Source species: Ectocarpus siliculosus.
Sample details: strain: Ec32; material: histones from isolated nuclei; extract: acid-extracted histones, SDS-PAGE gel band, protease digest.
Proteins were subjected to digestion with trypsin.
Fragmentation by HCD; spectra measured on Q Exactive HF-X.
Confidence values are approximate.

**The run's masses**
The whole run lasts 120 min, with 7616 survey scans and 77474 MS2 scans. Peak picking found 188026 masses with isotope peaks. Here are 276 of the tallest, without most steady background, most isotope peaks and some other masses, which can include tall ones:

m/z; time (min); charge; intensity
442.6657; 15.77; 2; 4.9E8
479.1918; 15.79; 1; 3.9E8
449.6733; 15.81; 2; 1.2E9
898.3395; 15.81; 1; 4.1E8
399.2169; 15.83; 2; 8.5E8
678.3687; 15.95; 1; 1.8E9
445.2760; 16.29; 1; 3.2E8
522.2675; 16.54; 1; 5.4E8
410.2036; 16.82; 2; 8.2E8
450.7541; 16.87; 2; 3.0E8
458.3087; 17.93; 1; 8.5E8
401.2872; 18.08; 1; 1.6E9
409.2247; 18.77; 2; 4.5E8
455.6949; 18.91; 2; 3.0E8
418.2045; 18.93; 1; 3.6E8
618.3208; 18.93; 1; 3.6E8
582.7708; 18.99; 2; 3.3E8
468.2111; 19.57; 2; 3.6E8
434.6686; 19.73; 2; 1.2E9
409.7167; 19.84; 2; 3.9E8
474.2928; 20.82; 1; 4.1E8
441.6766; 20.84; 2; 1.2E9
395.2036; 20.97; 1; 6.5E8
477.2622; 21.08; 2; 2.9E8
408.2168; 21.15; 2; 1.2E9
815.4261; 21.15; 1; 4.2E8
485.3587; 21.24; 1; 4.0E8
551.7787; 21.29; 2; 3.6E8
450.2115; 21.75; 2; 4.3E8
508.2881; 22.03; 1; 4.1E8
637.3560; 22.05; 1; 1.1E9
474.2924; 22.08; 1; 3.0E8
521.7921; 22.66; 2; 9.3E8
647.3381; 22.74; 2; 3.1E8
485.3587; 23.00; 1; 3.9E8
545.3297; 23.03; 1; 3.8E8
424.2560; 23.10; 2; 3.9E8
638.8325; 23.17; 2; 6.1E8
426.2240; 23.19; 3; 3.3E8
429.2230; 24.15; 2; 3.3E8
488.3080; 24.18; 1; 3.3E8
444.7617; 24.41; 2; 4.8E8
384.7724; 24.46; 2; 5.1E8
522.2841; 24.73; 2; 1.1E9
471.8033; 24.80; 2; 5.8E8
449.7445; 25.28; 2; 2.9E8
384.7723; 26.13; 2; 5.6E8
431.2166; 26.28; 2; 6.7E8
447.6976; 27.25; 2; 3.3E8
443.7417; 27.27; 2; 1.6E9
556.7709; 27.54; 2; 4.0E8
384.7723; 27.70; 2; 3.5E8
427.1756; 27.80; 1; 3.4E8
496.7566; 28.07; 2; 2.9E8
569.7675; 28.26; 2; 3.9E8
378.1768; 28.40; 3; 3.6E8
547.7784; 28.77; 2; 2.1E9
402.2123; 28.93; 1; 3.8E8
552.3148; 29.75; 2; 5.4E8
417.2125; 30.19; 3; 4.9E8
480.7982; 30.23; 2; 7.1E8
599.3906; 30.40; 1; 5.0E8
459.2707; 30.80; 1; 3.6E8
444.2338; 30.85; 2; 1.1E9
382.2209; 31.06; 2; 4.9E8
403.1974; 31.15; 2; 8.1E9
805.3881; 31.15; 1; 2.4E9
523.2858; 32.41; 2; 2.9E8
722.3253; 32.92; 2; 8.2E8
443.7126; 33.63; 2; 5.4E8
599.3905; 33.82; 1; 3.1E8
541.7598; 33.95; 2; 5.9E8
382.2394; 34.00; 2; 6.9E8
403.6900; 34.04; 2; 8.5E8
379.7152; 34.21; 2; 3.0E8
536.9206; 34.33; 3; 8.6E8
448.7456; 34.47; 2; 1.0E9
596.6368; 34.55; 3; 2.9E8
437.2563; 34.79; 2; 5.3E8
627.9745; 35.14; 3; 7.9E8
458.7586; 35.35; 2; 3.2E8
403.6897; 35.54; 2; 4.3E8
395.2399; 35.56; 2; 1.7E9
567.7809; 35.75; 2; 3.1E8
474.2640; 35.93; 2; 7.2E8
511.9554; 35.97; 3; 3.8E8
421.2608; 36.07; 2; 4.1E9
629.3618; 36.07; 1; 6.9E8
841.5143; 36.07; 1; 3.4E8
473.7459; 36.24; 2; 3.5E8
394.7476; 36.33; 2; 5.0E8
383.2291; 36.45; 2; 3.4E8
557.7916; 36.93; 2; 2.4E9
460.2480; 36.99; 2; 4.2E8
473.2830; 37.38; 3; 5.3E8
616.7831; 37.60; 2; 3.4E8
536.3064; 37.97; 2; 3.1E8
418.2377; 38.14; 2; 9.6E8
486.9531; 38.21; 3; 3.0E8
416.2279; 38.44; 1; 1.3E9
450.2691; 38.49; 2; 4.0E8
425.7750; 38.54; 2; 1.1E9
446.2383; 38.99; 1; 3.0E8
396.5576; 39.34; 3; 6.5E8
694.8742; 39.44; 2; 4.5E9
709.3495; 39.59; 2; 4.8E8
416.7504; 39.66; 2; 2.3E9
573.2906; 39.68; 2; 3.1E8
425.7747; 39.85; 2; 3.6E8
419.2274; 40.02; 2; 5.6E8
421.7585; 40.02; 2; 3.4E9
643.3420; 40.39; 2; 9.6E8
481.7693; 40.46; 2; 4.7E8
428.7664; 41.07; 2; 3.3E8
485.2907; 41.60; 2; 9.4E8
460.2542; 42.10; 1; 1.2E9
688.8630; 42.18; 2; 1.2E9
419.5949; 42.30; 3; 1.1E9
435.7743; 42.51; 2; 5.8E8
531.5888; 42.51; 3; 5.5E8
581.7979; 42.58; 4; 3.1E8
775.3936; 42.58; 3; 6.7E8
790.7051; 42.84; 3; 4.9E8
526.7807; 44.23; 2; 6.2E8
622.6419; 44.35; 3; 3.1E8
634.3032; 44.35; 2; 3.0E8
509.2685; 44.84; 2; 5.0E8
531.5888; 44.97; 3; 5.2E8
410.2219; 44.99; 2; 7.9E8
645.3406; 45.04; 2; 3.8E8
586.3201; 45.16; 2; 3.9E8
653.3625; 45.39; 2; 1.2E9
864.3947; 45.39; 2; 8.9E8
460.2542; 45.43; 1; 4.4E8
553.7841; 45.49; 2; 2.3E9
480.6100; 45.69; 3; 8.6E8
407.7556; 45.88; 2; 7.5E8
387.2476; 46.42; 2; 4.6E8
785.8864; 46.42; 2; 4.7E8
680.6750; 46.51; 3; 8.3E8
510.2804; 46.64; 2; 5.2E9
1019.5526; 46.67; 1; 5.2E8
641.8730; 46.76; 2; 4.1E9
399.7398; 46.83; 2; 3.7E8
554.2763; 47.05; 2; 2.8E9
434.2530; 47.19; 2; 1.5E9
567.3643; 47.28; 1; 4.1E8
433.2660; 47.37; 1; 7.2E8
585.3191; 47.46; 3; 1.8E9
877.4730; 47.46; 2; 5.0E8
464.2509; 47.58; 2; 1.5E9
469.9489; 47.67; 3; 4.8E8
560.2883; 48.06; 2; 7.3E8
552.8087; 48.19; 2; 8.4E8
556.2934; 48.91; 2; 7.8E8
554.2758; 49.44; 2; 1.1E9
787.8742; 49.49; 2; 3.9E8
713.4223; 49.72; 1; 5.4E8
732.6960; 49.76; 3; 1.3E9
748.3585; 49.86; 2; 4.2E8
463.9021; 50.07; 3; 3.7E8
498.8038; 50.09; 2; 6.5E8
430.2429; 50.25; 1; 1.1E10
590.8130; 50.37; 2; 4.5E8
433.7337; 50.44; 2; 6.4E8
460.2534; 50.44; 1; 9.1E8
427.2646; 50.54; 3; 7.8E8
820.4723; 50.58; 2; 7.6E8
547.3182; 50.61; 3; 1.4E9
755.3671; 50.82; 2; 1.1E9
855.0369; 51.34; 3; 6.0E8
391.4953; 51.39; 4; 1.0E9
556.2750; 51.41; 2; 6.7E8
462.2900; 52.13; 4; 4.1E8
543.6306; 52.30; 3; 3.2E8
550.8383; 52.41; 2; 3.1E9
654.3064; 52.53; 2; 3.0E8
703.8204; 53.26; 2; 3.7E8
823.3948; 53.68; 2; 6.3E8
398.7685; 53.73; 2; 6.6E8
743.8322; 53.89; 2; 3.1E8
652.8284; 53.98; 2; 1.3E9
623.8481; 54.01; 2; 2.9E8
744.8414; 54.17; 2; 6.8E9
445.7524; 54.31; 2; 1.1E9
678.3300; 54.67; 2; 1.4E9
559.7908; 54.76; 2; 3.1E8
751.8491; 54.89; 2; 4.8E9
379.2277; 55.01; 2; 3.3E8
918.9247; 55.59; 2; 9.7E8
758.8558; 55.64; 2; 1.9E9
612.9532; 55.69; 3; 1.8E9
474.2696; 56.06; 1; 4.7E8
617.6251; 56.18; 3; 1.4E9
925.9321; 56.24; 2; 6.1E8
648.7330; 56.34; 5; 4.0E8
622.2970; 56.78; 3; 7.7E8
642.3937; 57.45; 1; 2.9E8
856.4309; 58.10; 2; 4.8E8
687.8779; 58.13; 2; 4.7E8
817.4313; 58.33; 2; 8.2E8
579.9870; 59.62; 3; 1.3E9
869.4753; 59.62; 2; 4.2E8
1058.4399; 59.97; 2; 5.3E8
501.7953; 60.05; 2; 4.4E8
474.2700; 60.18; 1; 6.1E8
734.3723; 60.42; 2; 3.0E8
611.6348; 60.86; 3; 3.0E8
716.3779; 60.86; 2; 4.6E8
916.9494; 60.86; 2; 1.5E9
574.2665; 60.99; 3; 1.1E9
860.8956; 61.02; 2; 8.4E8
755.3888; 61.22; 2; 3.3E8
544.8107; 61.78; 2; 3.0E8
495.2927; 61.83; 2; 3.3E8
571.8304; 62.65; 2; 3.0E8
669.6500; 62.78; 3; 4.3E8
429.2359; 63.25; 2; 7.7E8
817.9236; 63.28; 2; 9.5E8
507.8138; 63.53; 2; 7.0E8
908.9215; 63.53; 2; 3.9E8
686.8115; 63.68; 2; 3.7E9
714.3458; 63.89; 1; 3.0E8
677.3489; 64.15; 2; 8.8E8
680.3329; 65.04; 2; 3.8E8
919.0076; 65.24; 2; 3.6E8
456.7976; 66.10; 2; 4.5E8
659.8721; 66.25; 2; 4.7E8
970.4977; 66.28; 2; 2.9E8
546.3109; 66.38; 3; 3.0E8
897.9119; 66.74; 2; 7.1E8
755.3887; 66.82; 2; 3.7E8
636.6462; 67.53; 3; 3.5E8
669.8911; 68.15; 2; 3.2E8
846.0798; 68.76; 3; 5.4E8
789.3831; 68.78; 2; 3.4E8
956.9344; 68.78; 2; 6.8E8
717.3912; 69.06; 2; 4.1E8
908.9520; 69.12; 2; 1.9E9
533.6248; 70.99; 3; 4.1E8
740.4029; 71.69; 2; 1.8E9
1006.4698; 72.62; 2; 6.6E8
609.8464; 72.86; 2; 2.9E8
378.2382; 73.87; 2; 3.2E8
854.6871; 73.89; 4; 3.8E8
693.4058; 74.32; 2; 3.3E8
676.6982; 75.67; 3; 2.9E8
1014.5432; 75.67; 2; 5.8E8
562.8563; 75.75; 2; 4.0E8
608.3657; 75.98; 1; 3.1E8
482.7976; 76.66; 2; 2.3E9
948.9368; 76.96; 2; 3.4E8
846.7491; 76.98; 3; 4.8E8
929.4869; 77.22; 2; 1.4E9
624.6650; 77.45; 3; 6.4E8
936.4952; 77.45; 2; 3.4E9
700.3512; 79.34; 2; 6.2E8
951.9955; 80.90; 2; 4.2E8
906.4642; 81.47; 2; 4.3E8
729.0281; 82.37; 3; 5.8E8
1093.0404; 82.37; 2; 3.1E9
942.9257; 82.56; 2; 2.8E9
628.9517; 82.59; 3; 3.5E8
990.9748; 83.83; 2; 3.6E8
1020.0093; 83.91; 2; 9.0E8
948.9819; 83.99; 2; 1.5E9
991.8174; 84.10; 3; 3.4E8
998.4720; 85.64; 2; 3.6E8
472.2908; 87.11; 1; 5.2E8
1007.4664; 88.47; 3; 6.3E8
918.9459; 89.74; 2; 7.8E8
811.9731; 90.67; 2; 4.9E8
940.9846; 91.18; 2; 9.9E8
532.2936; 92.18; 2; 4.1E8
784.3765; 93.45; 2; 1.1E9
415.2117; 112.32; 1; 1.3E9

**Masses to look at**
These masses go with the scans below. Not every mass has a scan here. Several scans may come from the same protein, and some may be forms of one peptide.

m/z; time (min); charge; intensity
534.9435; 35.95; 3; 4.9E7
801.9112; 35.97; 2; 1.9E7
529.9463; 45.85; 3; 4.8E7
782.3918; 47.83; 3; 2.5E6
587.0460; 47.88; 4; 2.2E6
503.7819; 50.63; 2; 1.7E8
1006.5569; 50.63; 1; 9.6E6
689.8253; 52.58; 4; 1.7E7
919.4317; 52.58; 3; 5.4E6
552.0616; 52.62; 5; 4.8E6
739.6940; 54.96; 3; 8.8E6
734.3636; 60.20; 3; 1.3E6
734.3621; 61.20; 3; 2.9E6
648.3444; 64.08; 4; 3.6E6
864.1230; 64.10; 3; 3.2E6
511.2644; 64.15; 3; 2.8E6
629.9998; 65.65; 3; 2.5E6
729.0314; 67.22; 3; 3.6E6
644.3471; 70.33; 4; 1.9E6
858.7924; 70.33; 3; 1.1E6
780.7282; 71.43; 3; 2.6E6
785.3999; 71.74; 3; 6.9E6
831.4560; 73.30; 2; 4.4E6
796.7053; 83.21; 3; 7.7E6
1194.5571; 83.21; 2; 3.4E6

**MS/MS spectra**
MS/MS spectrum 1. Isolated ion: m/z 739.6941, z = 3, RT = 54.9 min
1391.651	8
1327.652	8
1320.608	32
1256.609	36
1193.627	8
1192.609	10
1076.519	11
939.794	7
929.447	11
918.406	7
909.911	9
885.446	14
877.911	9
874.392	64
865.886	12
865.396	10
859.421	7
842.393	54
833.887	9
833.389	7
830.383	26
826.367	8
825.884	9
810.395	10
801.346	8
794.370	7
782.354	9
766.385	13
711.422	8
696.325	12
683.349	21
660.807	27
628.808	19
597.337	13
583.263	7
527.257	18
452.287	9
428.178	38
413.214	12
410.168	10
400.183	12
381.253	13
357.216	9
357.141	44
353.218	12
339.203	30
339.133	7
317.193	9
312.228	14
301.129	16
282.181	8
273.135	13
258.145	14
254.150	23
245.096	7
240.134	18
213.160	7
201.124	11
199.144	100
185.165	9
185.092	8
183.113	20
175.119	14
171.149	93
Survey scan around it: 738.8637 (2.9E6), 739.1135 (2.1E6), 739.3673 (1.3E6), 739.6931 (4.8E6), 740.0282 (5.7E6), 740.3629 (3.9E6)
Peak labels: 413.214 [y3]; 527.257 [y4]; 683.349 [y6]; 830.383 [y7]; 929.447 [y8]; 1076.519 [y9]; 1320.608 [y11]; 660.807 [y11^2]; 1391.651 [y12]; 696.325 [y12^2]; 782.354 [y14^2]; 874.392 [y16^2]; 909.911 [y17^2]; 199.144 [b2]; 312.228 [b3]; 258.145 [y2-H2O]; 766.385 [y7-CH4SO]; 1256.609 [y11-CH4SO]; 628.808 [y11-CH4SO^2]; 1327.652 [y12-CH4SO]; 842.393 [y16-CH4SO^2]; 865.886 [y16-NH3^2]; 877.911 [y17-CH4SO^2]; 381.253 [b4-H2O]; 452.287 [b5-H2O]; 171.149 [a2]; 183.113 [internal IS-H2O]; 185.092 [internal PS]; 185.165 [internal VI-CO]; 201.124 [internal IS]; 213.160 [internal VI]; 245.096 [internal PM[Oxidation]]; 357.141 [internal PSGD]; 428.178 [internal PSGDA]
Hits:
#1 VVISAPSGDAPM[Oxidation]FVM[Oxidation]GVNHEK, 99%

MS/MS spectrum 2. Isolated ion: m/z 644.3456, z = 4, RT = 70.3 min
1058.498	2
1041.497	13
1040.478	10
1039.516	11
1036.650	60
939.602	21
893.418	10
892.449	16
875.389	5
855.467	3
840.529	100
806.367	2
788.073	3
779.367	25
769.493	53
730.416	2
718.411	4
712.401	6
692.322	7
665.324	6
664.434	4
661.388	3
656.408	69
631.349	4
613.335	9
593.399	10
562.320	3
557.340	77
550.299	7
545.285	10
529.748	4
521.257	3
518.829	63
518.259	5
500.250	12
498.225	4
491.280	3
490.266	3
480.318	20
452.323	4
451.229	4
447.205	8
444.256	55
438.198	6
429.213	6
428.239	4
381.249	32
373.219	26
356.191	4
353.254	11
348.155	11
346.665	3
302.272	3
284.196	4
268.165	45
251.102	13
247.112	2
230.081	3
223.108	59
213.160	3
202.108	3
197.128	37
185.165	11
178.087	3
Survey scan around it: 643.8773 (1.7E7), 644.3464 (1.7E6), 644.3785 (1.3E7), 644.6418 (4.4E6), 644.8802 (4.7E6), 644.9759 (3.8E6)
Peak labels: 718.411 [y7]; 855.467 [y8]; 428.239 [y8^2]; 788.073 [y22^3]; 213.160 [b2]; 550.299 [b10-H2O^2]; 185.165 [a2]
Hits:
#1 VINDTFGLKEGLMTTVHAVTATQK, 60%
Likely co-fragmented peptide: SYPVALVLAPTR/2 at m/z 643.88, with 251.102 [b2]; 348.155 [b3]; 373.219 [y3]; 444.256 [y4]; 518.259 [b5]; 557.340 [y5]; 631.349 [b6]; 656.408 [y6]; 730.416 [b7]; 769.493 [y7]; 840.529 [y8]; 939.602 [y9]; 1036.650 [y10]

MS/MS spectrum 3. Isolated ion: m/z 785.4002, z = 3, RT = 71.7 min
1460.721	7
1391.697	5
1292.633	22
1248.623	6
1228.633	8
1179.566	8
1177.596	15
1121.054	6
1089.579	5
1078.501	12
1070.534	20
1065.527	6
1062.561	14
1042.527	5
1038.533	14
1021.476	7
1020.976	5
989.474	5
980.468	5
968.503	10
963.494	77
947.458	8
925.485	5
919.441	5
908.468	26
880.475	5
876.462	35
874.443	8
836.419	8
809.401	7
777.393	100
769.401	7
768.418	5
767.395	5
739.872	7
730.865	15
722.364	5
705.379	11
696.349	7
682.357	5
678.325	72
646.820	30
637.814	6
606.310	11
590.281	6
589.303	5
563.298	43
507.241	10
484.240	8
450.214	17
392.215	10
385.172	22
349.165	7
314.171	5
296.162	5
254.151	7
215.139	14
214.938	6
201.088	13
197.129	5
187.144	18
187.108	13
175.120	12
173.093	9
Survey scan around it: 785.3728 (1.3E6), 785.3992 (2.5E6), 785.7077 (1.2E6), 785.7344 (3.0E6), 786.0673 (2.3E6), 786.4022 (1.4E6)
Peak labels: 175.120 [y1]; 349.165 [y2]; 450.214 [y3]; 563.298 [y4]; 678.325 [y5]; 777.393 [y6]; 876.462 [y7]; 963.494 [y8]; 1062.561 [y9]; 1248.623 [y11]; 968.503 [y17^2]; 1070.534 [y19^2]; 1121.054 [y20^2]; 215.139 [b2]; 809.401 [b7]; 908.468 [b8]; 1177.596 [b11]; 589.303 [b11^2]; 1292.633 [b12]; 646.820 [b12^2]; 1391.697 [b13]; 696.349 [b13^2]; 739.872 [b14^2]; 1038.533 [y19-CH4SO^2]; 197.129 [b2-H2O]; 254.151 [b3-H2O]; 1228.633 [b12-CH4SO]; 637.814 [b12-H2O^2]; 1460.721 [b14-H2O]; 730.865 [b14-H2O^2]; 187.144 [a2]; 880.475 [a8]; 173.093 [internal TA]; 187.108 [internal VS]; 314.171 [internal VVD]; 385.172 [internal PTAD]; 484.240 [internal PTADV]
Hits:
#1 LTGM[Oxidation]SFRVPTADVSVVDLTC[Propionamide]R, 90%

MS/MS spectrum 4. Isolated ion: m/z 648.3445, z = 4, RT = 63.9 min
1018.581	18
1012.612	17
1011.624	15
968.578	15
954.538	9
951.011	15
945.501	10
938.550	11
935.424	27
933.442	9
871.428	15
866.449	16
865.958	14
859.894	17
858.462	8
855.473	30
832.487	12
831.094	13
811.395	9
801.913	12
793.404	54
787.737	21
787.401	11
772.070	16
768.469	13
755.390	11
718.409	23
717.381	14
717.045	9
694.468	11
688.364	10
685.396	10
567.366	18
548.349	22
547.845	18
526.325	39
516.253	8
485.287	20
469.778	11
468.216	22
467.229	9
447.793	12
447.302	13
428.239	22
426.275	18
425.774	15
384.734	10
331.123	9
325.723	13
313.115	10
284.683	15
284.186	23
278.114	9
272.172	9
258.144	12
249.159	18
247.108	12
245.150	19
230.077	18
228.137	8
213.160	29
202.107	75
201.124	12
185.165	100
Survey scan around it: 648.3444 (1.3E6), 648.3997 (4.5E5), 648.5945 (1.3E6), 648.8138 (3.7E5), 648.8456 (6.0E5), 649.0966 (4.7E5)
Peak labels: 718.409 [y7]; 855.473 [y8]; 428.239 [y8^2]; 954.538 [y9]; 801.913 [y15^2]; 865.958 [y16^2]; 951.011 [y18^2]; 717.045 [y20^3]; 755.390 [y21^3]; 793.404 [y22^3]; 831.094 [y23^3]; 213.160 [b2]; 258.144 [y2-NH3]; 185.165 [a2]; 313.115 [internal NDT-H2O]; 331.123 [internal NDT]; 717.381 [y20^3+i]
Hits:
#1 VINDTFGLKEGLM[Oxidation]TTVHAVTATQK, 90%

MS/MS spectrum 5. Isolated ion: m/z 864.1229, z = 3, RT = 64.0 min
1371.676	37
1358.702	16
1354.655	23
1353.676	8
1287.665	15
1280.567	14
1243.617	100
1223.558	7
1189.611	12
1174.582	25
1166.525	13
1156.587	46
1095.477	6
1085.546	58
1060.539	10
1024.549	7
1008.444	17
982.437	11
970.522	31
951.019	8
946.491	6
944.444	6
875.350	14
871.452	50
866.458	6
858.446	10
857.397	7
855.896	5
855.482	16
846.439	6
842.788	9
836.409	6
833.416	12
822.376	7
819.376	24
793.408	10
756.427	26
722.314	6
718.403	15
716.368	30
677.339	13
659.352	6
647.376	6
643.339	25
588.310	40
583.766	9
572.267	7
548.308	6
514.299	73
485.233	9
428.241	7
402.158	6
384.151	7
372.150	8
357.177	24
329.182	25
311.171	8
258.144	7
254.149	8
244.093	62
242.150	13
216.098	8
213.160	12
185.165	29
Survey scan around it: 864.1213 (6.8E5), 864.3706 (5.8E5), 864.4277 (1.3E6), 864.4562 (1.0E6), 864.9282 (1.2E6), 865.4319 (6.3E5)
Same neutral mass as scan 4, at another charge and at about the same time. The peaks in common include that scan's b2, y8, y8^2 and y18^2.
Peak labels: 548.308 [y5]; 647.376 [y6]; 855.482 [y8]; 428.241 [y8^2]; 951.019 [y18^2]; 1024.549 [y19^2]; 1189.611 [y22^2]; 213.160 [b2]; 258.144 [y2-NH3]; 643.339 [y12-H2O^2]; 793.408 [y15-NH3^2]; 185.165 [a2]; 858.446 [prec-NH3^3]
Hits:
#1 VINDTFGLKEGLM[Oxidation]TTVHAVTATQK, 90%
Likely co-fragmented peptide: GGEIQSADVDLEPLER/2 at m/z 864.43, with 244.093 [b3]; 357.177 [b4]; 514.299 [y4]; 756.427 [y6]; 871.452 [y7]; 970.522 [y8]; 1156.587 [y10]; 1243.617 [y11]; 1371.676 [y12]

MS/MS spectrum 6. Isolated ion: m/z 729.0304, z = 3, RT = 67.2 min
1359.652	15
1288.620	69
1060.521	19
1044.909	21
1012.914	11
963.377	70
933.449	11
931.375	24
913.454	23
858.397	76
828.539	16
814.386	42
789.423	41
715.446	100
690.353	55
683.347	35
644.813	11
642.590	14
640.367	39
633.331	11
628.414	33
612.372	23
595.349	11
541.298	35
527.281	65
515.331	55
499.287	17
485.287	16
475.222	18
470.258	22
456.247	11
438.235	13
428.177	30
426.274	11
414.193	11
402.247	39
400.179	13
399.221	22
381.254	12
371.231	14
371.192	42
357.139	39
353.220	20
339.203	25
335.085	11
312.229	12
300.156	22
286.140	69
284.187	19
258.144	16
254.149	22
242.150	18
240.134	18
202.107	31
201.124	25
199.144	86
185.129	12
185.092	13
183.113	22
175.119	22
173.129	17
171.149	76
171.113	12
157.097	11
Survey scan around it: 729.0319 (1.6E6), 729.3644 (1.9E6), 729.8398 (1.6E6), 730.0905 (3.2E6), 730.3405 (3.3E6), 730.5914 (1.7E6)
Compared with scan 1, the neutral mass is about 31.99 Da lighter. The peaks in common include scan 1's b2, b3 and y6. Moved by the same mass, divided by the ion's charge: that scan's y11 to 1288.620, y11^2 to 644.813, y12 to 1359.652, y16^2 to 858.397.
Peak labels: 683.347 [y6]; 814.386 [y7]; 913.454 [y8]; 1060.521 [y9]; 1288.620 [y11]; 644.813 [y11^2]; 1359.652 [y12]; 858.397 [y16^2]; 199.144 [b2]; 312.229 [b3]; 258.144 [y2-H2O]; 171.149 [a2]; 357.139 [internal PSGD]; 371.231 [internal VISA]; 428.177 [internal PSGDA]
Hits:
#1 VVISAPSGDAPMFVMGVNHEK, 90%

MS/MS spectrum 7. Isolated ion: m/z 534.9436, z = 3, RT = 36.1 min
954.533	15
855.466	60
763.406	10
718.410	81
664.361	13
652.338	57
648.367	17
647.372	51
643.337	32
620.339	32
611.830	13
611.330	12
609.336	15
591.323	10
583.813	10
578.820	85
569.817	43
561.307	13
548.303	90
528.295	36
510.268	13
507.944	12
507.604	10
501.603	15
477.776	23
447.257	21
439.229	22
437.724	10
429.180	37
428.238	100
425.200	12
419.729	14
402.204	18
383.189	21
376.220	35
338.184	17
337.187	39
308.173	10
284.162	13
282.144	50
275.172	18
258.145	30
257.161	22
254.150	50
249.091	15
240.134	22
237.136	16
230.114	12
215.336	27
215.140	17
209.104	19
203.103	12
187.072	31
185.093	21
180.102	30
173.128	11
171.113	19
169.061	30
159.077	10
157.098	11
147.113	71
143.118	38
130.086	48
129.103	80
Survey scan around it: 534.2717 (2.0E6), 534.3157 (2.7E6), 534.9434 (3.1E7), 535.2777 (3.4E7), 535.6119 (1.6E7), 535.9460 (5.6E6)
Relative to scan 5, this peptide measures about 987.54 Da lighter. Shared peaks include that scan's y5, y6, y8 and y8^2.
Peak labels: 147.113 [y1]; 275.172 [y2]; 376.220 [y3]; 447.257 [y4]; 548.303 [y5]; 647.372 [y6]; 718.410 [y7]; 855.466 [y8]; 428.238 [y8^2]; 954.533 [y9]; 477.776 [y9^2]; 528.295 [y10^2]; 578.820 [y11^2]; 652.338 [y12^2]; 187.072 [b2]; 129.103 [y1-H2O]; 130.086 [y1-NH3]; 257.161 [y2-H2O]; 258.145 [y2-NH3]; 180.102 [y3-NH3^2]; 419.729 [y8-NH3^2]; 569.817 [y11-H2O^2]; 620.339 [y12-CH4SO^2]; 643.337 [y12-H2O^2]; 169.061 [b2-H2O]; 282.144 [b3-H2O]; 429.180 [b4-H2O]; 159.077 [a2]; 143.118 [internal GL-CO]; 171.113 [internal GL]; 185.093 [internal TT-H2O]; 203.103 [internal TT]; 209.104 [internal HA]; 230.114 [internal TQ]; 237.136 [internal VH]; 249.091 [internal M[Oxidation]T]; 308.173 [internal VHA]; 338.184 [internal TVH]; 439.229 [internal TTVH]
Hits:
#1 EGLM[Oxidation]TTVHAVTATQK, 99%

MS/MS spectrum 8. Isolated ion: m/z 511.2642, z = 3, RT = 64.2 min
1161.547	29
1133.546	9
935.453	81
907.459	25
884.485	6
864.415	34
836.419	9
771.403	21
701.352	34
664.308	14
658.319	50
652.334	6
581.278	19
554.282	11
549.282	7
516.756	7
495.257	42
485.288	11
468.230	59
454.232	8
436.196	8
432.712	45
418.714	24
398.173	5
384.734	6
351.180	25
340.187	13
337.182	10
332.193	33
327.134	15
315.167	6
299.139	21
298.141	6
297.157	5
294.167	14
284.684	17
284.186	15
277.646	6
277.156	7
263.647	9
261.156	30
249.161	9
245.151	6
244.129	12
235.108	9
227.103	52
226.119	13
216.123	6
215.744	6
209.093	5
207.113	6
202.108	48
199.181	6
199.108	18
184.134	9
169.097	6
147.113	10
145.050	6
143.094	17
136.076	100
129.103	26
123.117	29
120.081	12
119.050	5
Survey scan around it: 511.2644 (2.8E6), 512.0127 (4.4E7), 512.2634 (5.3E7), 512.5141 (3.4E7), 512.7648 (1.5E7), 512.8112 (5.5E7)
Peak labels: 436.196 [y3]; 549.282 [y4]; 664.308 [y5]; 652.334 [b7-H2O]
Hits:
#1 VPTADVSVVDLTC[Carbamidomethyl]R, 60%
Likely co-fragmented peptide: RHPYFYAPELLYYANK/4 at m/z 512.01, with 147.113 [y1]; 261.156 [y2]; 294.167 [b2]; 332.193 [y3]; 495.257 [y4]; 554.282 [b4]; 658.319 [y5]; 701.352 [b5]; 771.403 [y6]; 864.415 [b6]; 884.485 [y7]; 935.453 [b7]; 1161.547 [b9]

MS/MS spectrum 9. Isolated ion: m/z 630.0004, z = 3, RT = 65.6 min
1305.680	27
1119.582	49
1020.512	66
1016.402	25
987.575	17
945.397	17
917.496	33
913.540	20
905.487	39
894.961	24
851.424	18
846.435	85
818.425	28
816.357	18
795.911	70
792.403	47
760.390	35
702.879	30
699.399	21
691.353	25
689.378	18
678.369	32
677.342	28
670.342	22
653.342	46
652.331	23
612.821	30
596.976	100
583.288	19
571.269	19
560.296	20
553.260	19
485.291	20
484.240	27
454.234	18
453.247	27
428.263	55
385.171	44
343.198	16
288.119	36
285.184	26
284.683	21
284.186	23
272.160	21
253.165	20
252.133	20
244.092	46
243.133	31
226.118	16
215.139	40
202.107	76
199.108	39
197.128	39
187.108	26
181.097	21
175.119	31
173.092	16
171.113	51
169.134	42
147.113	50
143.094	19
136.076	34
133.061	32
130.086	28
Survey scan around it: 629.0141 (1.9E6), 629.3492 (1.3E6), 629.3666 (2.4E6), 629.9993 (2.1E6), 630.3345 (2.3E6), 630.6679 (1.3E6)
Peak labels: 147.113 [y1]; 691.353 [y5]; 792.403 [y6]; 905.487 [y7]; 453.247 [y7^2]; 1020.512 [y8]; 1119.582 [y9]; 560.296 [y9^2]; 1305.680 [y11]; 653.342 [y11^2]; 702.879 [y12^2]; 760.390 [y13^2]; 795.911 [y14^2]; 846.435 [y15^2]; 894.961 [y16^2]; 596.976 [y16^3]; 197.128 [b2]; 484.240 [b5]; 670.342 [b7]; 130.086 [y1-NH3]; 652.331 [b7-H2O]; 169.134 [a2]; 288.119 [internal TAD]; 385.171 [internal PTAD]; 571.269 [internal PTADVS]
Hits:
#1 VPTADVSVVDLTC[Carbamidomethyl]RLDK, 99%

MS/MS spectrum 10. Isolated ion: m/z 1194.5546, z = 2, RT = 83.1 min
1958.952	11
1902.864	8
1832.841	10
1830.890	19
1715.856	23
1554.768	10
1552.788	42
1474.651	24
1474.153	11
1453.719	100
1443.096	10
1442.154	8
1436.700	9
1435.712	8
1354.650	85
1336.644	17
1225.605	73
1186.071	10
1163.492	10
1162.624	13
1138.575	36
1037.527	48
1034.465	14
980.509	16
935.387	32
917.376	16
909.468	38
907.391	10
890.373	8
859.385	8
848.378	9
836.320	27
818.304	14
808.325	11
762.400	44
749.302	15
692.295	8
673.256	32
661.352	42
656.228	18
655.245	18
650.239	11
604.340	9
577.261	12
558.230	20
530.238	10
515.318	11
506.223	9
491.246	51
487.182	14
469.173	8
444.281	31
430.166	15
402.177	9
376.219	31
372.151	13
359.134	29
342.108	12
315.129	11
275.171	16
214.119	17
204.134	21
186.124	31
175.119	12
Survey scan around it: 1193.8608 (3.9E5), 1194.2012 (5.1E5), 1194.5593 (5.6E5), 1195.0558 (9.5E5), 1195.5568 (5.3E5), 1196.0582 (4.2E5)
Peak labels: 204.134 [y2]; 275.171 [y3]; 376.219 [y4]; 491.246 [y5]; 604.340 [y6]; 661.352 [y7]; 762.400 [y8]; 909.468 [y9]; 980.509 [y10]; 1037.527 [y11]; 1138.575 [y12]; 1225.605 [y13]; 1354.650 [y14]; 1453.719 [y15]; 1552.788 [y16]; 1715.856 [y17]; 1830.890 [y18]; 1958.952 [y20]; 359.134 [b3]; 430.166 [b4]; 558.230 [b6]; 673.256 [b7]; 836.320 [b8]; 935.387 [b9]; 1034.465 [b10]; 1163.492 [b11]; 186.124 [y2-H2O]; 1336.644 [y14-H2O]; 1435.712 [y15-H2O]; 1436.700 [y15-NH3]; 655.245 [b7-H2O]; 818.304 [b8-H2O]; 917.376 [b9-H2O]; 402.177 [a4]; 530.238 [a6]; 808.325 [a8]; 907.391 [a9]; 315.129 [internal DAGA]
Hits:
#1 WGDAGADYVVESTGAFTGIDTAGK, 98%

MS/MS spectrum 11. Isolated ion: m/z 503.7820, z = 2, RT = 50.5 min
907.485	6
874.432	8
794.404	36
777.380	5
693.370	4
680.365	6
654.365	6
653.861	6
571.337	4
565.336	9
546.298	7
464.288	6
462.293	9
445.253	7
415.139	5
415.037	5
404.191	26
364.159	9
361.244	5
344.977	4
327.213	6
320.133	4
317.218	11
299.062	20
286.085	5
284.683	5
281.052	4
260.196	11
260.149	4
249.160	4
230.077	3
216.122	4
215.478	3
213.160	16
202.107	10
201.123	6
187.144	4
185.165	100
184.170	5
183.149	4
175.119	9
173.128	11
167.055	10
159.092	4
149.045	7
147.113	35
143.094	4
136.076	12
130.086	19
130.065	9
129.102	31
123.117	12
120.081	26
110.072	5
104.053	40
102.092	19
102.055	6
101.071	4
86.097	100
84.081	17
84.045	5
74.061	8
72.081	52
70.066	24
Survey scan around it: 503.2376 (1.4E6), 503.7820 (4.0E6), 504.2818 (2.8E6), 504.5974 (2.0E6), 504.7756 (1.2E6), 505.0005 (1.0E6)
Peak labels: 147.113 [y1]; 260.196 [y2]; 317.218 [y3]; 464.288 [y4]; 565.336 [y5]; 680.365 [y6]; 794.404 [y7]; 907.485 [y8]; 213.160 [b2]; 129.102 [y1-H2O]; 130.086 [y1-NH3]; 777.380 [y7-NH3]; 185.165 [a2]; 230.077 [internal ND]; 72.081 [imm V]; 74.061 [imm T]; 84.081 [imm K-NH3]; 86.097 [imm L/I]; 120.081 [imm F]
Hits:
#1 VINDTFGLK, 99%
Likely co-fragmented peptide: RAVPFTM[Oxidation]FTGGVGR/3 at m/z 504.60, with 175.119 [y1]; 327.213 [b3]; 445.253 [y5]; 546.298 [y6]; 571.337 [b5]; 693.370 [y7]

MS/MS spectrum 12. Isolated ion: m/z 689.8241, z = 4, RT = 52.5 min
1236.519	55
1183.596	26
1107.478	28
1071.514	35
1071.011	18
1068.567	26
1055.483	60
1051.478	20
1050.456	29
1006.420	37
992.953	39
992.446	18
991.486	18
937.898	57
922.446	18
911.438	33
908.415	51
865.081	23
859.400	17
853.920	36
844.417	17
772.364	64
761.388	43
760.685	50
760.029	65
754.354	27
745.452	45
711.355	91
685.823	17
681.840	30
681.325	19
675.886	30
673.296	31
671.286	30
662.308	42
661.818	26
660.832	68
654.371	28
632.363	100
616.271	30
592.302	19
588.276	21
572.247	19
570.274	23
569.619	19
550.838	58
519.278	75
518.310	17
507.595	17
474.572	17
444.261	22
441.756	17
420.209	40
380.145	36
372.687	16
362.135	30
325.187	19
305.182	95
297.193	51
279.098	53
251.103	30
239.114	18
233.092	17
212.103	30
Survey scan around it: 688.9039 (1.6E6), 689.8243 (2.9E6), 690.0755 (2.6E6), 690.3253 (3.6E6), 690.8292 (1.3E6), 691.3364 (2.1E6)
Peak labels: 305.182 [y3]; 420.209 [y4]; 519.278 [y5]; 632.363 [y6]; 745.452 [y7]; 441.756 [y8^2]; 1068.567 [y10]; 1183.596 [y11]; 592.302 [y11^2]; 660.832 [y12^2]; 711.355 [y13^2]; 474.572 [y13^3]; 507.595 [y14^3]; 853.920 [y16^2]; 569.619 [y16^3]; 911.438 [y17^2]; 662.308 [y18^3]; 1071.011 [y20^2]; 760.029 [y21^3]; 865.081 [y24^3]; 279.098 [b2]; 380.145 [b3]; 616.271 [b5]; 673.296 [b6]; 772.364 [b7]; 1050.456 [b9]; 1107.478 [b10]; 1236.519 [b11]; 937.898 [b17^2]; 1006.420 [b18^2]; 671.286 [b18^3]; 362.135 [b3-H2O]; 754.354 [b7-H2O]; 251.103 [a2]; 588.276 [a5]; 239.114 [internal TH]; 1071.514 [y20^2+i]
Hits:
#1 YDTVHGVYDGEVTHDGEHLIVDGTK, 99%

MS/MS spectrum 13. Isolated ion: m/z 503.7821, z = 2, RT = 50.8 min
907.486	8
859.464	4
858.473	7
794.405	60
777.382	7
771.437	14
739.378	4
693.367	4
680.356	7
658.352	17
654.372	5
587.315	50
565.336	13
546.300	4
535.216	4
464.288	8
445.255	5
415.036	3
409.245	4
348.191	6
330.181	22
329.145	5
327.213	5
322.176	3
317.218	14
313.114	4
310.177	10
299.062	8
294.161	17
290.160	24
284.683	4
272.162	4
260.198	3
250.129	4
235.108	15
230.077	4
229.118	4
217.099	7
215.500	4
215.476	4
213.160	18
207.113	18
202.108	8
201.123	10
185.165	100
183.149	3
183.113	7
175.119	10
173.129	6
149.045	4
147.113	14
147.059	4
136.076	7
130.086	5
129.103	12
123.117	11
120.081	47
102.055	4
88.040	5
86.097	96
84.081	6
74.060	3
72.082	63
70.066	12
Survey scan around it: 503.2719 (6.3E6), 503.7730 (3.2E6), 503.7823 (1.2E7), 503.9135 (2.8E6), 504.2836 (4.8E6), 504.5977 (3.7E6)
Same precursor as scan 11 and at about the same time. Recurring here: that scan's y1, y2, y3, y4, y5, y6, y7 and y8.
Peak labels: 147.113 [y1]; 260.198 [y2]; 317.218 [y3]; 464.288 [y4]; 565.336 [y5]; 680.356 [y6]; 794.405 [y7]; 907.486 [y8]; 213.160 [b2]; 129.103 [y1-H2O]; 130.086 [y1-NH3]; 777.382 [y7-NH3]; 310.177 [b3-NH3]; 185.165 [a2]; 230.077 [internal ND]; 72.082 [imm V]; 74.060 [imm T]; 84.081 [imm K-NH3]; 86.097 [imm L/I]; 88.040 [imm D]; 120.081 [imm F]
Hits:
#1 VINDTFGLK, 99%
Likely co-fragmented peptide: RAVPFTM[Oxidation]FTGGVGR/3 at m/z 504.60, with 175.119 [y1]; 327.213 [b3]; 445.255 [y5]; 546.300 [y6]; 693.367 [y7]

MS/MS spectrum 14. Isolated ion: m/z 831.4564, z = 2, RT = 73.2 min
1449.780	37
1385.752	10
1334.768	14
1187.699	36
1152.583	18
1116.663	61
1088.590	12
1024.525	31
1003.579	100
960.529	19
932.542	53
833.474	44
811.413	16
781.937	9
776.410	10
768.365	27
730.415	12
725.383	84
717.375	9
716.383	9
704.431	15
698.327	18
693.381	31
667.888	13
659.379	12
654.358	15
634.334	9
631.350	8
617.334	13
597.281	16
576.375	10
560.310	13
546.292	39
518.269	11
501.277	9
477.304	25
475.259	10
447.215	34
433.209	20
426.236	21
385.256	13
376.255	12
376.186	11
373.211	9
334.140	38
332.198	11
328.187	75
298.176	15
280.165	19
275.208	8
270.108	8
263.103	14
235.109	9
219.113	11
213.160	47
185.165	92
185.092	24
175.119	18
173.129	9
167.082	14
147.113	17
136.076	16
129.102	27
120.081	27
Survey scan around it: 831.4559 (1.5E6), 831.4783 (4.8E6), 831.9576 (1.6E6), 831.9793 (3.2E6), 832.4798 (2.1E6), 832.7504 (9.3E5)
Peak labels: 175.119 [y1]; 597.281 [y5]; 698.327 [y6]; 811.413 [y7]; 725.383 [y13^2]; 213.160 [b2]; 716.383 [y13-H2O^2]; 185.165 [a2]; 120.081 [imm F]
Hits:
#1 VIPELNGKLTGMSFR, 75%
Likely co-fragmented peptide: VLDFALAVEQVTTKK/2 at m/z 831.48, with 147.113 [y1]; 275.208 [y2]; 328.187 [b3]; 376.255 [y3]; 477.304 [y4]; 546.292 [b5]; 576.375 [y5]; 659.379 [b6]; 704.431 [y6]; 730.415 [b7]; 833.474 [y7]; 932.542 [y8]; 1003.579 [y9]; 1116.663 [y10]; 1187.699 [y11]; 1334.768 [y12]

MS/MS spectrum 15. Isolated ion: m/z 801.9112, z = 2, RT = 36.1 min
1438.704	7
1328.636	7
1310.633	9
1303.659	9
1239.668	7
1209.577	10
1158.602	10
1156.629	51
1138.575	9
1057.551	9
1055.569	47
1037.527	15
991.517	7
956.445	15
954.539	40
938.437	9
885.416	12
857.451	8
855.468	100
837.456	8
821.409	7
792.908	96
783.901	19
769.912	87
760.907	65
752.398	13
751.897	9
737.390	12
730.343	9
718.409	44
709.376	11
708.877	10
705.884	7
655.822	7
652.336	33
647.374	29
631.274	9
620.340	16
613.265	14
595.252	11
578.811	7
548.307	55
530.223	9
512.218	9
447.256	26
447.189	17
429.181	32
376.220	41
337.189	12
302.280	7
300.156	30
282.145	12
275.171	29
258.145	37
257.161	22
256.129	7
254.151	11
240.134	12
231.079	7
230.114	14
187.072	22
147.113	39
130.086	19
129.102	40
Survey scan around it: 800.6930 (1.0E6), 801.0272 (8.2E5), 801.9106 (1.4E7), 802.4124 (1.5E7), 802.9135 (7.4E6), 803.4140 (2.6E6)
The same neutral mass as scan 7, in a different charge state and at about the same time. Shared peaks include that scan's y4, y5, y6, y7, y8, y9, y11^2 and y12^2.
Peak labels: 147.113 [y1]; 275.171 [y2]; 376.220 [y3]; 447.256 [y4]; 548.307 [y5]; 647.374 [y6]; 718.409 [y7]; 855.468 [y8]; 954.539 [y9]; 1055.569 [y10]; 1156.629 [y11]; 578.811 [y11^2]; 1303.659 [y12]; 652.336 [y12^2]; 708.877 [y13^2]; 737.390 [y14^2]; 187.072 [b2]; 300.156 [b3]; 447.189 [b4]; 885.416 [b8]; 956.445 [b9]; 1328.636 [b13]; 129.102 [y1-H2O]; 130.086 [y1-NH3]; 257.161 [y2-H2O]; 258.145 [y2-NH3]; 837.456 [y8-H2O]; 1239.668 [y12-CH4SO]; 620.340 [y12-CH4SO^2]; 282.145 [b3-H2O]; 429.181 [b4-H2O]; 530.223 [b5-H2O]; 631.274 [b6-H2O]; 730.343 [b7-H2O]; 938.437 [b9-H2O]; 991.517 [b10-CH4SO]; 1138.575 [b11-H2O]; 1209.577 [b12-H2O]; 1310.633 [b13-H2O]; 655.822 [b13-H2O^2]; 1438.704 [b14-H2O]; 769.912 [prec-CH4SO^2]; 792.908 [prec-H2O^2]; 230.114 [internal TQ]; 709.376 [y13^2+i]
Hits:
#1 EGLM[Oxidation]TTVHAVTATQK, 99%

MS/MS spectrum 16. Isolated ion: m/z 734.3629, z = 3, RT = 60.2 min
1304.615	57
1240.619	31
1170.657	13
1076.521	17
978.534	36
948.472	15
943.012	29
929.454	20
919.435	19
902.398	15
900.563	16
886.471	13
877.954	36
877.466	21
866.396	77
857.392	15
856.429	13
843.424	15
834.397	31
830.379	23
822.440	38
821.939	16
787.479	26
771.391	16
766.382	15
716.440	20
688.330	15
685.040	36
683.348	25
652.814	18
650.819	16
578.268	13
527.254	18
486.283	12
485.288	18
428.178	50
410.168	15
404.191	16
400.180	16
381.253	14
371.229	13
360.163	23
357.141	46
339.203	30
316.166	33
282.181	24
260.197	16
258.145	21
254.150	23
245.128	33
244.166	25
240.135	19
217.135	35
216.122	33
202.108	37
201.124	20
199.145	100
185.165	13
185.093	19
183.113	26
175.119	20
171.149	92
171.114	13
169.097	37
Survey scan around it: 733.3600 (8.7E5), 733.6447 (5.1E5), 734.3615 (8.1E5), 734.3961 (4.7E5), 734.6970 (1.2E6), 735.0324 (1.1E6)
Against scan 1, the neutral mass is about 15.99 Da lighter. Recurring here: that scan's b2, y4, y6, y7, y8 and y9. Shifted by that mass, divided by the ion's charge: scan 1's y11 to 1304.615, y11^2 to 652.814, y12^2 to 688.330, y16^2 to 866.396.
Peak labels: 527.254 [y4]; 683.348 [y6]; 830.379 [y7]; 929.454 [y8]; 1076.521 [y9]; 1304.615 [y11]; 652.814 [y11^2]; 688.330 [y12^2]; 866.396 [y16^2]; 199.145 [b2]; 258.145 [y2-H2O]; 766.382 [y7-CH4SO]; 1240.619 [y11-CH4SO]; 834.397 [y16-CH4SO^2]; 857.392 [y16-H2O^2]; 381.253 [b4-H2O]; 171.149 [a2]; 357.141 [internal PSGD]; 371.229 [internal VISA]; 428.178 [internal PSGDA]
Hits:
#1 VVISAPSGDAPMFVM[Oxidation]GVNHEK, 90%

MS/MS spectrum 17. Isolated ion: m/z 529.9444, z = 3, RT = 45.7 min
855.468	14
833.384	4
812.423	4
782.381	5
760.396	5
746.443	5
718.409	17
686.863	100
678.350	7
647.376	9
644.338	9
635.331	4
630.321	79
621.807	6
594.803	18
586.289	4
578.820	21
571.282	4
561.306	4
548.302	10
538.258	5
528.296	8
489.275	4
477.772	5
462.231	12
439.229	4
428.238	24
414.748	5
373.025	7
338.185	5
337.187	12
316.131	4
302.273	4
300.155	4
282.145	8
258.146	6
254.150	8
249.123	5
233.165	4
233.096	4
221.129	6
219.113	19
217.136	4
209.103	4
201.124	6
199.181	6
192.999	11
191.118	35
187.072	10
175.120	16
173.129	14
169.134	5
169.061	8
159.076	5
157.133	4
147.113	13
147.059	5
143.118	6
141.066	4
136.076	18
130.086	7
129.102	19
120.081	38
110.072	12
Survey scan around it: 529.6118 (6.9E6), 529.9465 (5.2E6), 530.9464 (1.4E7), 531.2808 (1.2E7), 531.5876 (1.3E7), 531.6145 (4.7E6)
Peak labels: 147.113 [y1]; 548.302 [y5]; 647.376 [y6]; 718.409 [y7]; 855.468 [y8]; 428.238 [y8^2]; 477.772 [y9^2]; 528.296 [y10^2]; 578.820 [y11^2]; 644.338 [y12^2]; 187.072 [b2]; 300.155 [b3]; 129.102 [y1-H2O]; 130.086 [y1-NH3]; 258.146 [y2-NH3]; 635.331 [y12-H2O^2]; 169.061 [b2-H2O]; 282.145 [b3-H2O]; 159.076 [a2]; 338.185 [internal TVH]; 439.229 [internal TTVH]; 110.072 [imm H]
Hits:
#1 EGLMTTVHAVTATQK with an M+1 precursor, 99%

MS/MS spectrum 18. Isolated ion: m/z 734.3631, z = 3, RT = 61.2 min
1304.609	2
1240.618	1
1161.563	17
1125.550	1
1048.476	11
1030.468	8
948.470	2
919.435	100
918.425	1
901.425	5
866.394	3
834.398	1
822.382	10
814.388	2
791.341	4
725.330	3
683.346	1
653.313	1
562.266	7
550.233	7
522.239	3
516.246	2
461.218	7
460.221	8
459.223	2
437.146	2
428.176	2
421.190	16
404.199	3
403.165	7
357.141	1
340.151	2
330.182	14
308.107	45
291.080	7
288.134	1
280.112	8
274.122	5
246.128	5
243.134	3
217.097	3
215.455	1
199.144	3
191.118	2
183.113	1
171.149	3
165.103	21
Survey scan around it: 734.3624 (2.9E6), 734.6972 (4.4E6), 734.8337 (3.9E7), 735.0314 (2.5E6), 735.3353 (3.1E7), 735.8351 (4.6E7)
Same precursor as scan 16. A modification may sit on another residue here, which would move the fragments between the two sites. Recurring here: that scan's b2, y6, y11 and y16^2.
Peak labels: 683.346 [y6]; 814.388 [y7]; 1304.609 [y11]; 866.394 [y16^2]; 199.144 [b2]; 1240.618 [y11-CH4SO]; 834.398 [y16-CH4SO^2]; 171.149 [a2]
Hits:
#1 VVISAPSGDAPM[Oxidation]FVMGVNHEK, 85%
#2 VVISAPSGDAPMFVM[Oxidation]GVNHEK, 5%

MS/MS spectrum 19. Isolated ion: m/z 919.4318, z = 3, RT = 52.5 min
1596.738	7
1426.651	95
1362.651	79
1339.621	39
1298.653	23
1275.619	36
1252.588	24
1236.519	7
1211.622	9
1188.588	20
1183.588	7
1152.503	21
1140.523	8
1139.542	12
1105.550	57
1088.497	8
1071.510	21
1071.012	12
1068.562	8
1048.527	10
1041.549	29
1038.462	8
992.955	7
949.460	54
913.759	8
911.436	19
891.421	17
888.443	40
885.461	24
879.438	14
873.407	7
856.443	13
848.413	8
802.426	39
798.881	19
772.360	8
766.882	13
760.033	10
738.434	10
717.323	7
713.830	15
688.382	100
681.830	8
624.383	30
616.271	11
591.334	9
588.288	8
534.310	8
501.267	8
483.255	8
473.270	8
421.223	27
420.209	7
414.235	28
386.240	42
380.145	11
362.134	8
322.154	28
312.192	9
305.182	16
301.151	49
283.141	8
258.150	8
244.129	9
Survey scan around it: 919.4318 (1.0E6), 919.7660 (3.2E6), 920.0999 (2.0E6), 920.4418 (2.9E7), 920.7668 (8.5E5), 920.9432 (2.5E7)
Same neutral mass as scan 12, in a different charge state and at about the same time. Recurring here: scan 12's b7, b11, y3, y4, y10, y11, y17^2 and y20^2.
Peak labels: 305.182 [y3]; 420.209 [y4]; 1068.562 [y10]; 1183.588 [y11]; 911.436 [y17^2]; 992.955 [y18^2]; 1071.012 [y20^2]; 1139.542 [y21^2]; 380.145 [b3]; 616.271 [b5]; 772.360 [b7]; 1236.519 [b11]; 501.267 [y5-H2O]; 362.134 [b3-H2O]; 913.759 [prec-NH3^3]; 1071.510 [y20^2+i]
Hits:
#1 YDTVHGVYDGEVTHDGEHLIVDGTK, 90%

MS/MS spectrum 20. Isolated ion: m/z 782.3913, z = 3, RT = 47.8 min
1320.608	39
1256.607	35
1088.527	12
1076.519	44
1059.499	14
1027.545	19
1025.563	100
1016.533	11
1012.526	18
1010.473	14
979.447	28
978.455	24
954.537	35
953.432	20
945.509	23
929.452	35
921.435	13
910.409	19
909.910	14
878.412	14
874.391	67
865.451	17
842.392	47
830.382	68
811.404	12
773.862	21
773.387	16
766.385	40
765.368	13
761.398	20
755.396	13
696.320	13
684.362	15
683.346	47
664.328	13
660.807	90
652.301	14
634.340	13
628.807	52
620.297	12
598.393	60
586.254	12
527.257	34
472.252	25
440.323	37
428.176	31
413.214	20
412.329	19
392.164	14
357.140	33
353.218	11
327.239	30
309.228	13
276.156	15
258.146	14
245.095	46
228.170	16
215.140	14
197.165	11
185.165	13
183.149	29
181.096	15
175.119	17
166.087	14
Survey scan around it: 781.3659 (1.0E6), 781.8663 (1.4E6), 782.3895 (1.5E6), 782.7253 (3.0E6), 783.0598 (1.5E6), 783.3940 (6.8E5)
Against scan 1, the neutral mass is about 128.09 Da heavier. Recurring here: that scan's y7, y8, y9, y11, y11^2, y12^2, y16^2 and y17^2. Moved by the same mass: that scan's b2 to 327.239 (b3 here), b3 to 440.323 (b4 here).
Peak labels: 276.156 [y2]; 413.214 [y3]; 527.257 [y4]; 683.346 [y6]; 830.382 [y7]; 929.452 [y8]; 1076.519 [y9]; 1320.608 [y11]; 660.807 [y11^2]; 696.320 [y12^2]; 874.391 [y16^2]; 909.910 [y17^2]; 953.432 [y18^2]; 1059.499 [y20^2]; 228.170 [b2]; 327.239 [b3]; 440.323 [b4]; 598.393 [b6]; 1025.563 [b11]; 258.146 [y2-H2O]; 766.385 [y7-CH4SO]; 865.451 [y8-CH4SO]; 1012.526 [y9-CH4SO]; 1256.607 [y11-CH4SO]; 628.807 [y11-CH4SO^2]; 664.328 [y12-CH4SO^2]; 842.392 [y16-CH4SO^2]; 309.228 [b3-H2O]; 412.329 [a4]; 245.095 [internal PM[Oxidation]]; 357.140 [internal PSGD]; 392.164 [internal PM[Oxidation]F]; 428.176 [internal PSGDA]; 910.409 [y17^2+i]
Hits:
#1 KVVISAPSGDAPM[Oxidation]FVM[Oxidation]GVNHEK, 99%

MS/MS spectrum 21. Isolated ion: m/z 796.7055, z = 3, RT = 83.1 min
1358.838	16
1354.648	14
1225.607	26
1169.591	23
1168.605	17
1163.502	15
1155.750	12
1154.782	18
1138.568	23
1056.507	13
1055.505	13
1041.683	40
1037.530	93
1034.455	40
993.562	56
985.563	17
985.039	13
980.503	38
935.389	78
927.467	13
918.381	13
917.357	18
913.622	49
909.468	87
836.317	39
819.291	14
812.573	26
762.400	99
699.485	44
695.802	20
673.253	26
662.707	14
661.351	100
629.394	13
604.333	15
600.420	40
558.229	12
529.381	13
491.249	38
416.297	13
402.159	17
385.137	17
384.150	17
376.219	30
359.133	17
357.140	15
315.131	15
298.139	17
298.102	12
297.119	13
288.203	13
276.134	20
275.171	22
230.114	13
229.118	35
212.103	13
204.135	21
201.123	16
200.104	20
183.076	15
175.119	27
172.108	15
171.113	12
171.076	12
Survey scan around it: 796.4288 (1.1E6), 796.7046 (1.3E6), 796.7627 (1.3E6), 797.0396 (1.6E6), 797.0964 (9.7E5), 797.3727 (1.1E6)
The same neutral mass as scan 10, at another charge and at about the same time. Recurring here: scan 10's y7, y8, y9, y10, y11, y12, y13 and y14.
Peak labels: 204.135 [y2]; 275.171 [y3]; 376.219 [y4]; 491.249 [y5]; 604.333 [y6]; 661.351 [y7]; 762.400 [y8]; 909.468 [y9]; 980.503 [y10]; 1037.530 [y11]; 1138.568 [y12]; 1225.607 [y13]; 1354.648 [y14]; 359.133 [b3]; 558.229 [b6]; 673.253 [b7]; 836.317 [b8]; 935.389 [b9]; 1034.455 [b10]; 1163.502 [b11]; 171.113 [internal GI]; 201.123 [internal VE-CO]; 212.103 [internal TGA-H2O]; 229.118 [internal VE]; 230.114 [internal TGA]; 276.134 [internal GAF]
Hits:
#1 WGDAGADYVVESTGAFTGIDTAGK, 99%
Likely co-fragmented peptide: QADSPGSNNGTGFLQTLVALKLR/3 at m/z 796.43, with 175.119 [y1]; 200.104 [b2]; 288.203 [y2]; 315.131 [b3]; 402.159 [b4]; 416.297 [y3]; 529.381 [y4]; 600.420 [y5]; 699.485 [y6]; 812.573 [y7]; 913.622 [y8]; 1041.683 [y9]

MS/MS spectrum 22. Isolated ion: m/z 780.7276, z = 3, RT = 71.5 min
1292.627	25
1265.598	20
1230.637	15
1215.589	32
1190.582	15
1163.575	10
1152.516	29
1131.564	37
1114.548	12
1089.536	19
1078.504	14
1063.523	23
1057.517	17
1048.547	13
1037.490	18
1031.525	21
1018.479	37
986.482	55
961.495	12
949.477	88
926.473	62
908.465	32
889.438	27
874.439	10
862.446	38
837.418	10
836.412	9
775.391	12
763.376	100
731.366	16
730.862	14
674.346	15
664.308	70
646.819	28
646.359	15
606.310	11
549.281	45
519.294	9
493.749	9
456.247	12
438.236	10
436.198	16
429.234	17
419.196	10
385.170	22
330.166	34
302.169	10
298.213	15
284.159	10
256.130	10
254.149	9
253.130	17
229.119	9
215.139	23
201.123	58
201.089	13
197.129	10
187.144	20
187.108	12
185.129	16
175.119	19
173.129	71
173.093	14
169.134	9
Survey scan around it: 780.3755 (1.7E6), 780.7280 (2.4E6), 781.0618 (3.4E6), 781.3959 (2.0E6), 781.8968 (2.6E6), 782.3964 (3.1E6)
Compared with scan 3, this peptide measures about 14.02 Da lighter. Shared peaks include that scan's b2, b8, b12, b12^2 and y1. Moved by the same mass: that scan's y3 to 436.198, y4 to 549.281, y5 to 664.308, y6 to 763.376, y7 to 862.446.
Peak labels: 175.119 [y1]; 436.198 [y3]; 549.281 [y4]; 664.308 [y5]; 763.376 [y6]; 862.446 [y7]; 949.477 [y8]; 1048.547 [y9]; 1163.575 [y10]; 961.495 [y17^2]; 1063.523 [y19^2]; 215.139 [b2]; 419.196 [b4]; 908.465 [b8]; 1292.627 [b12]; 646.819 [b12^2]; 1031.525 [y9-NH3]; 197.129 [b2-H2O]; 254.149 [b3-H2O]; 1089.536 [b10-NH3]; 730.862 [b14-H2O^2]; 187.144 [a2]; 173.093 [internal TA]; 187.108 [internal VS]; 201.123 [internal DL-CO]; 229.119 [internal DL]; 330.166 [internal DLT]; 385.170 [internal PTAD]; 429.234 [internal VDLT]; 731.366 [b14-H2O^2+i]
Hits:
#1 LTGM[Oxidation]SFRVPTADVSVVDLTC[Carbamidomethyl]R, 99%

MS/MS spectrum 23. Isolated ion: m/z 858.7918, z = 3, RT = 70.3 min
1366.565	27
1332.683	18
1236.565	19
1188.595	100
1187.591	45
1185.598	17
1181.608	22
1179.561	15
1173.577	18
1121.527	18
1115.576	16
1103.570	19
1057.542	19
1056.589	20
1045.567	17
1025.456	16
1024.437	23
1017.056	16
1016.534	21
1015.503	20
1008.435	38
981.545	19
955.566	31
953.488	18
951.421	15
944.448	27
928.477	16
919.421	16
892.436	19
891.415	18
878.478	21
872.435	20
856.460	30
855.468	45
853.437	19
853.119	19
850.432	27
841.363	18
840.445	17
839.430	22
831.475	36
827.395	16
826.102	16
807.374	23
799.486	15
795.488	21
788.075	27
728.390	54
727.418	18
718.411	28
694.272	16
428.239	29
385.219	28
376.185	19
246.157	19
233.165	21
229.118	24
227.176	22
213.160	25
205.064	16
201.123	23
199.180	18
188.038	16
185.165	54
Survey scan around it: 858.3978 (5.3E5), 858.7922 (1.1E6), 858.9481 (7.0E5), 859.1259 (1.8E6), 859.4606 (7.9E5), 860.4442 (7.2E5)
Against scan 5, the neutral mass is about 15.99 Da lighter. Shared peaks include that scan's b2, y8 and y8^2. Moved by the same mass, divided by the ion's charge: scan 5's y22^2 to 1181.608.
Peak labels: 718.411 [y7]; 855.468 [y8]; 428.239 [y8^2]; 1181.608 [y22^2]; 788.075 [y22^3]; 213.160 [b2]; 1115.576 [y21-H2O^2]; 185.165 [a2]; 853.119 [prec-NH3^3]
Hits:
#1 VINDTFGLKEGLMTTVHAVTATQK, 60%

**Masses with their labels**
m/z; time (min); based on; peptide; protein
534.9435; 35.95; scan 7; EGLM[Oxidation]TTVHAVTATQK; TPI/GAP
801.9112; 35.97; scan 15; EGLM[Oxidation]TTVHAVTATQK; TPI/GAP
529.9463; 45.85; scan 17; EGLMTTVHAVTATQK with an M+1 precursor; TPI/GAP
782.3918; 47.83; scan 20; KVVISAPSGDAPM[Oxidation]FVM[Oxidation]GVNHEK; TPI/GAP
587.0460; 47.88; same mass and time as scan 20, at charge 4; KVVISAPSGDAPM[Oxidation]FVM[Oxidation]GVNHEK; TPI/GAP
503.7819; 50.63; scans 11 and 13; VINDTFGLK; TPI/GAP
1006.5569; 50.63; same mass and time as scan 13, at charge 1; VINDTFGLK; TPI/GAP
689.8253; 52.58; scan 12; YDTVHGVYDGEVTHDGEHLIVDGTK; TPI/GAP
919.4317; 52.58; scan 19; YDTVHGVYDGEVTHDGEHLIVDGTK; TPI/GAP
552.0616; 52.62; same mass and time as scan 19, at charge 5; YDTVHGVYDGEVTHDGEHLIVDGTK; TPI/GAP
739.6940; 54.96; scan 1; VVISAPSGDAPM[Oxidation]FVM[Oxidation]GVNHEK; TPI/GAP
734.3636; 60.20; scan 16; VVISAPSGDAPMFVM[Oxidation]GVNHEK; TPI/GAP
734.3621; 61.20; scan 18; VVISAPSGDAPM[Oxidation]FVMGVNHEK (site uncertain); TPI/GAP
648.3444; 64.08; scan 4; VINDTFGLKEGLM[Oxidation]TTVHAVTATQK; TPI/GAP
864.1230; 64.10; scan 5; VINDTFGLKEGLM[Oxidation]TTVHAVTATQK; TPI/GAP
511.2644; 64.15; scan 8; VPTADVSVVDLTC[Carbamidomethyl]R (uncertain); TPI/GAP, if the peptide is right
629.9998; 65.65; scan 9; VPTADVSVVDLTC[Carbamidomethyl]RLDK; TPI/GAP
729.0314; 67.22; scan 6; VVISAPSGDAPMFVMGVNHEK; TPI/GAP
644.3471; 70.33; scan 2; VINDTFGLKEGLMTTVHAVTATQK (uncertain); TPI/GAP, if the peptide is right
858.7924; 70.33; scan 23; VINDTFGLKEGLMTTVHAVTATQK (uncertain); TPI/GAP, if the peptide is right
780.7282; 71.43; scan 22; LTGM[Oxidation]SFRVPTADVSVVDLTC[Carbamidomethyl]R; TPI/GAP
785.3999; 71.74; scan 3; LTGM[Oxidation]SFRVPTADVSVVDLTC[Propionamide]R; TPI/GAP
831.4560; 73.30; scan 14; VIPELNGKLTGMSFR (uncertain); TPI/GAP, if the peptide is right
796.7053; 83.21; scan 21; WGDAGADYVVESTGAFTGIDTAGK; TPI/GAP
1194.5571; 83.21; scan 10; WGDAGADYVVESTGAFTGIDTAGK; TPI/GAP

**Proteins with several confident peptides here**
- Scans 1, 3, 4, 5, 6, 7, 9, 10, 11, 12, 13, 15, 16, 17, 18, 19, 20, 21 and 22: 9 peptides of glyceraldehyde-3-phosphate dehydrogenase (phosphorylating) (TPI/GAP, D7FP79). These scans cover residues 300-324, 338-361, 369-390, 414-437 and 479-502 of its 587 residues. Scans 2, 8, 14 and 23 may belong here too.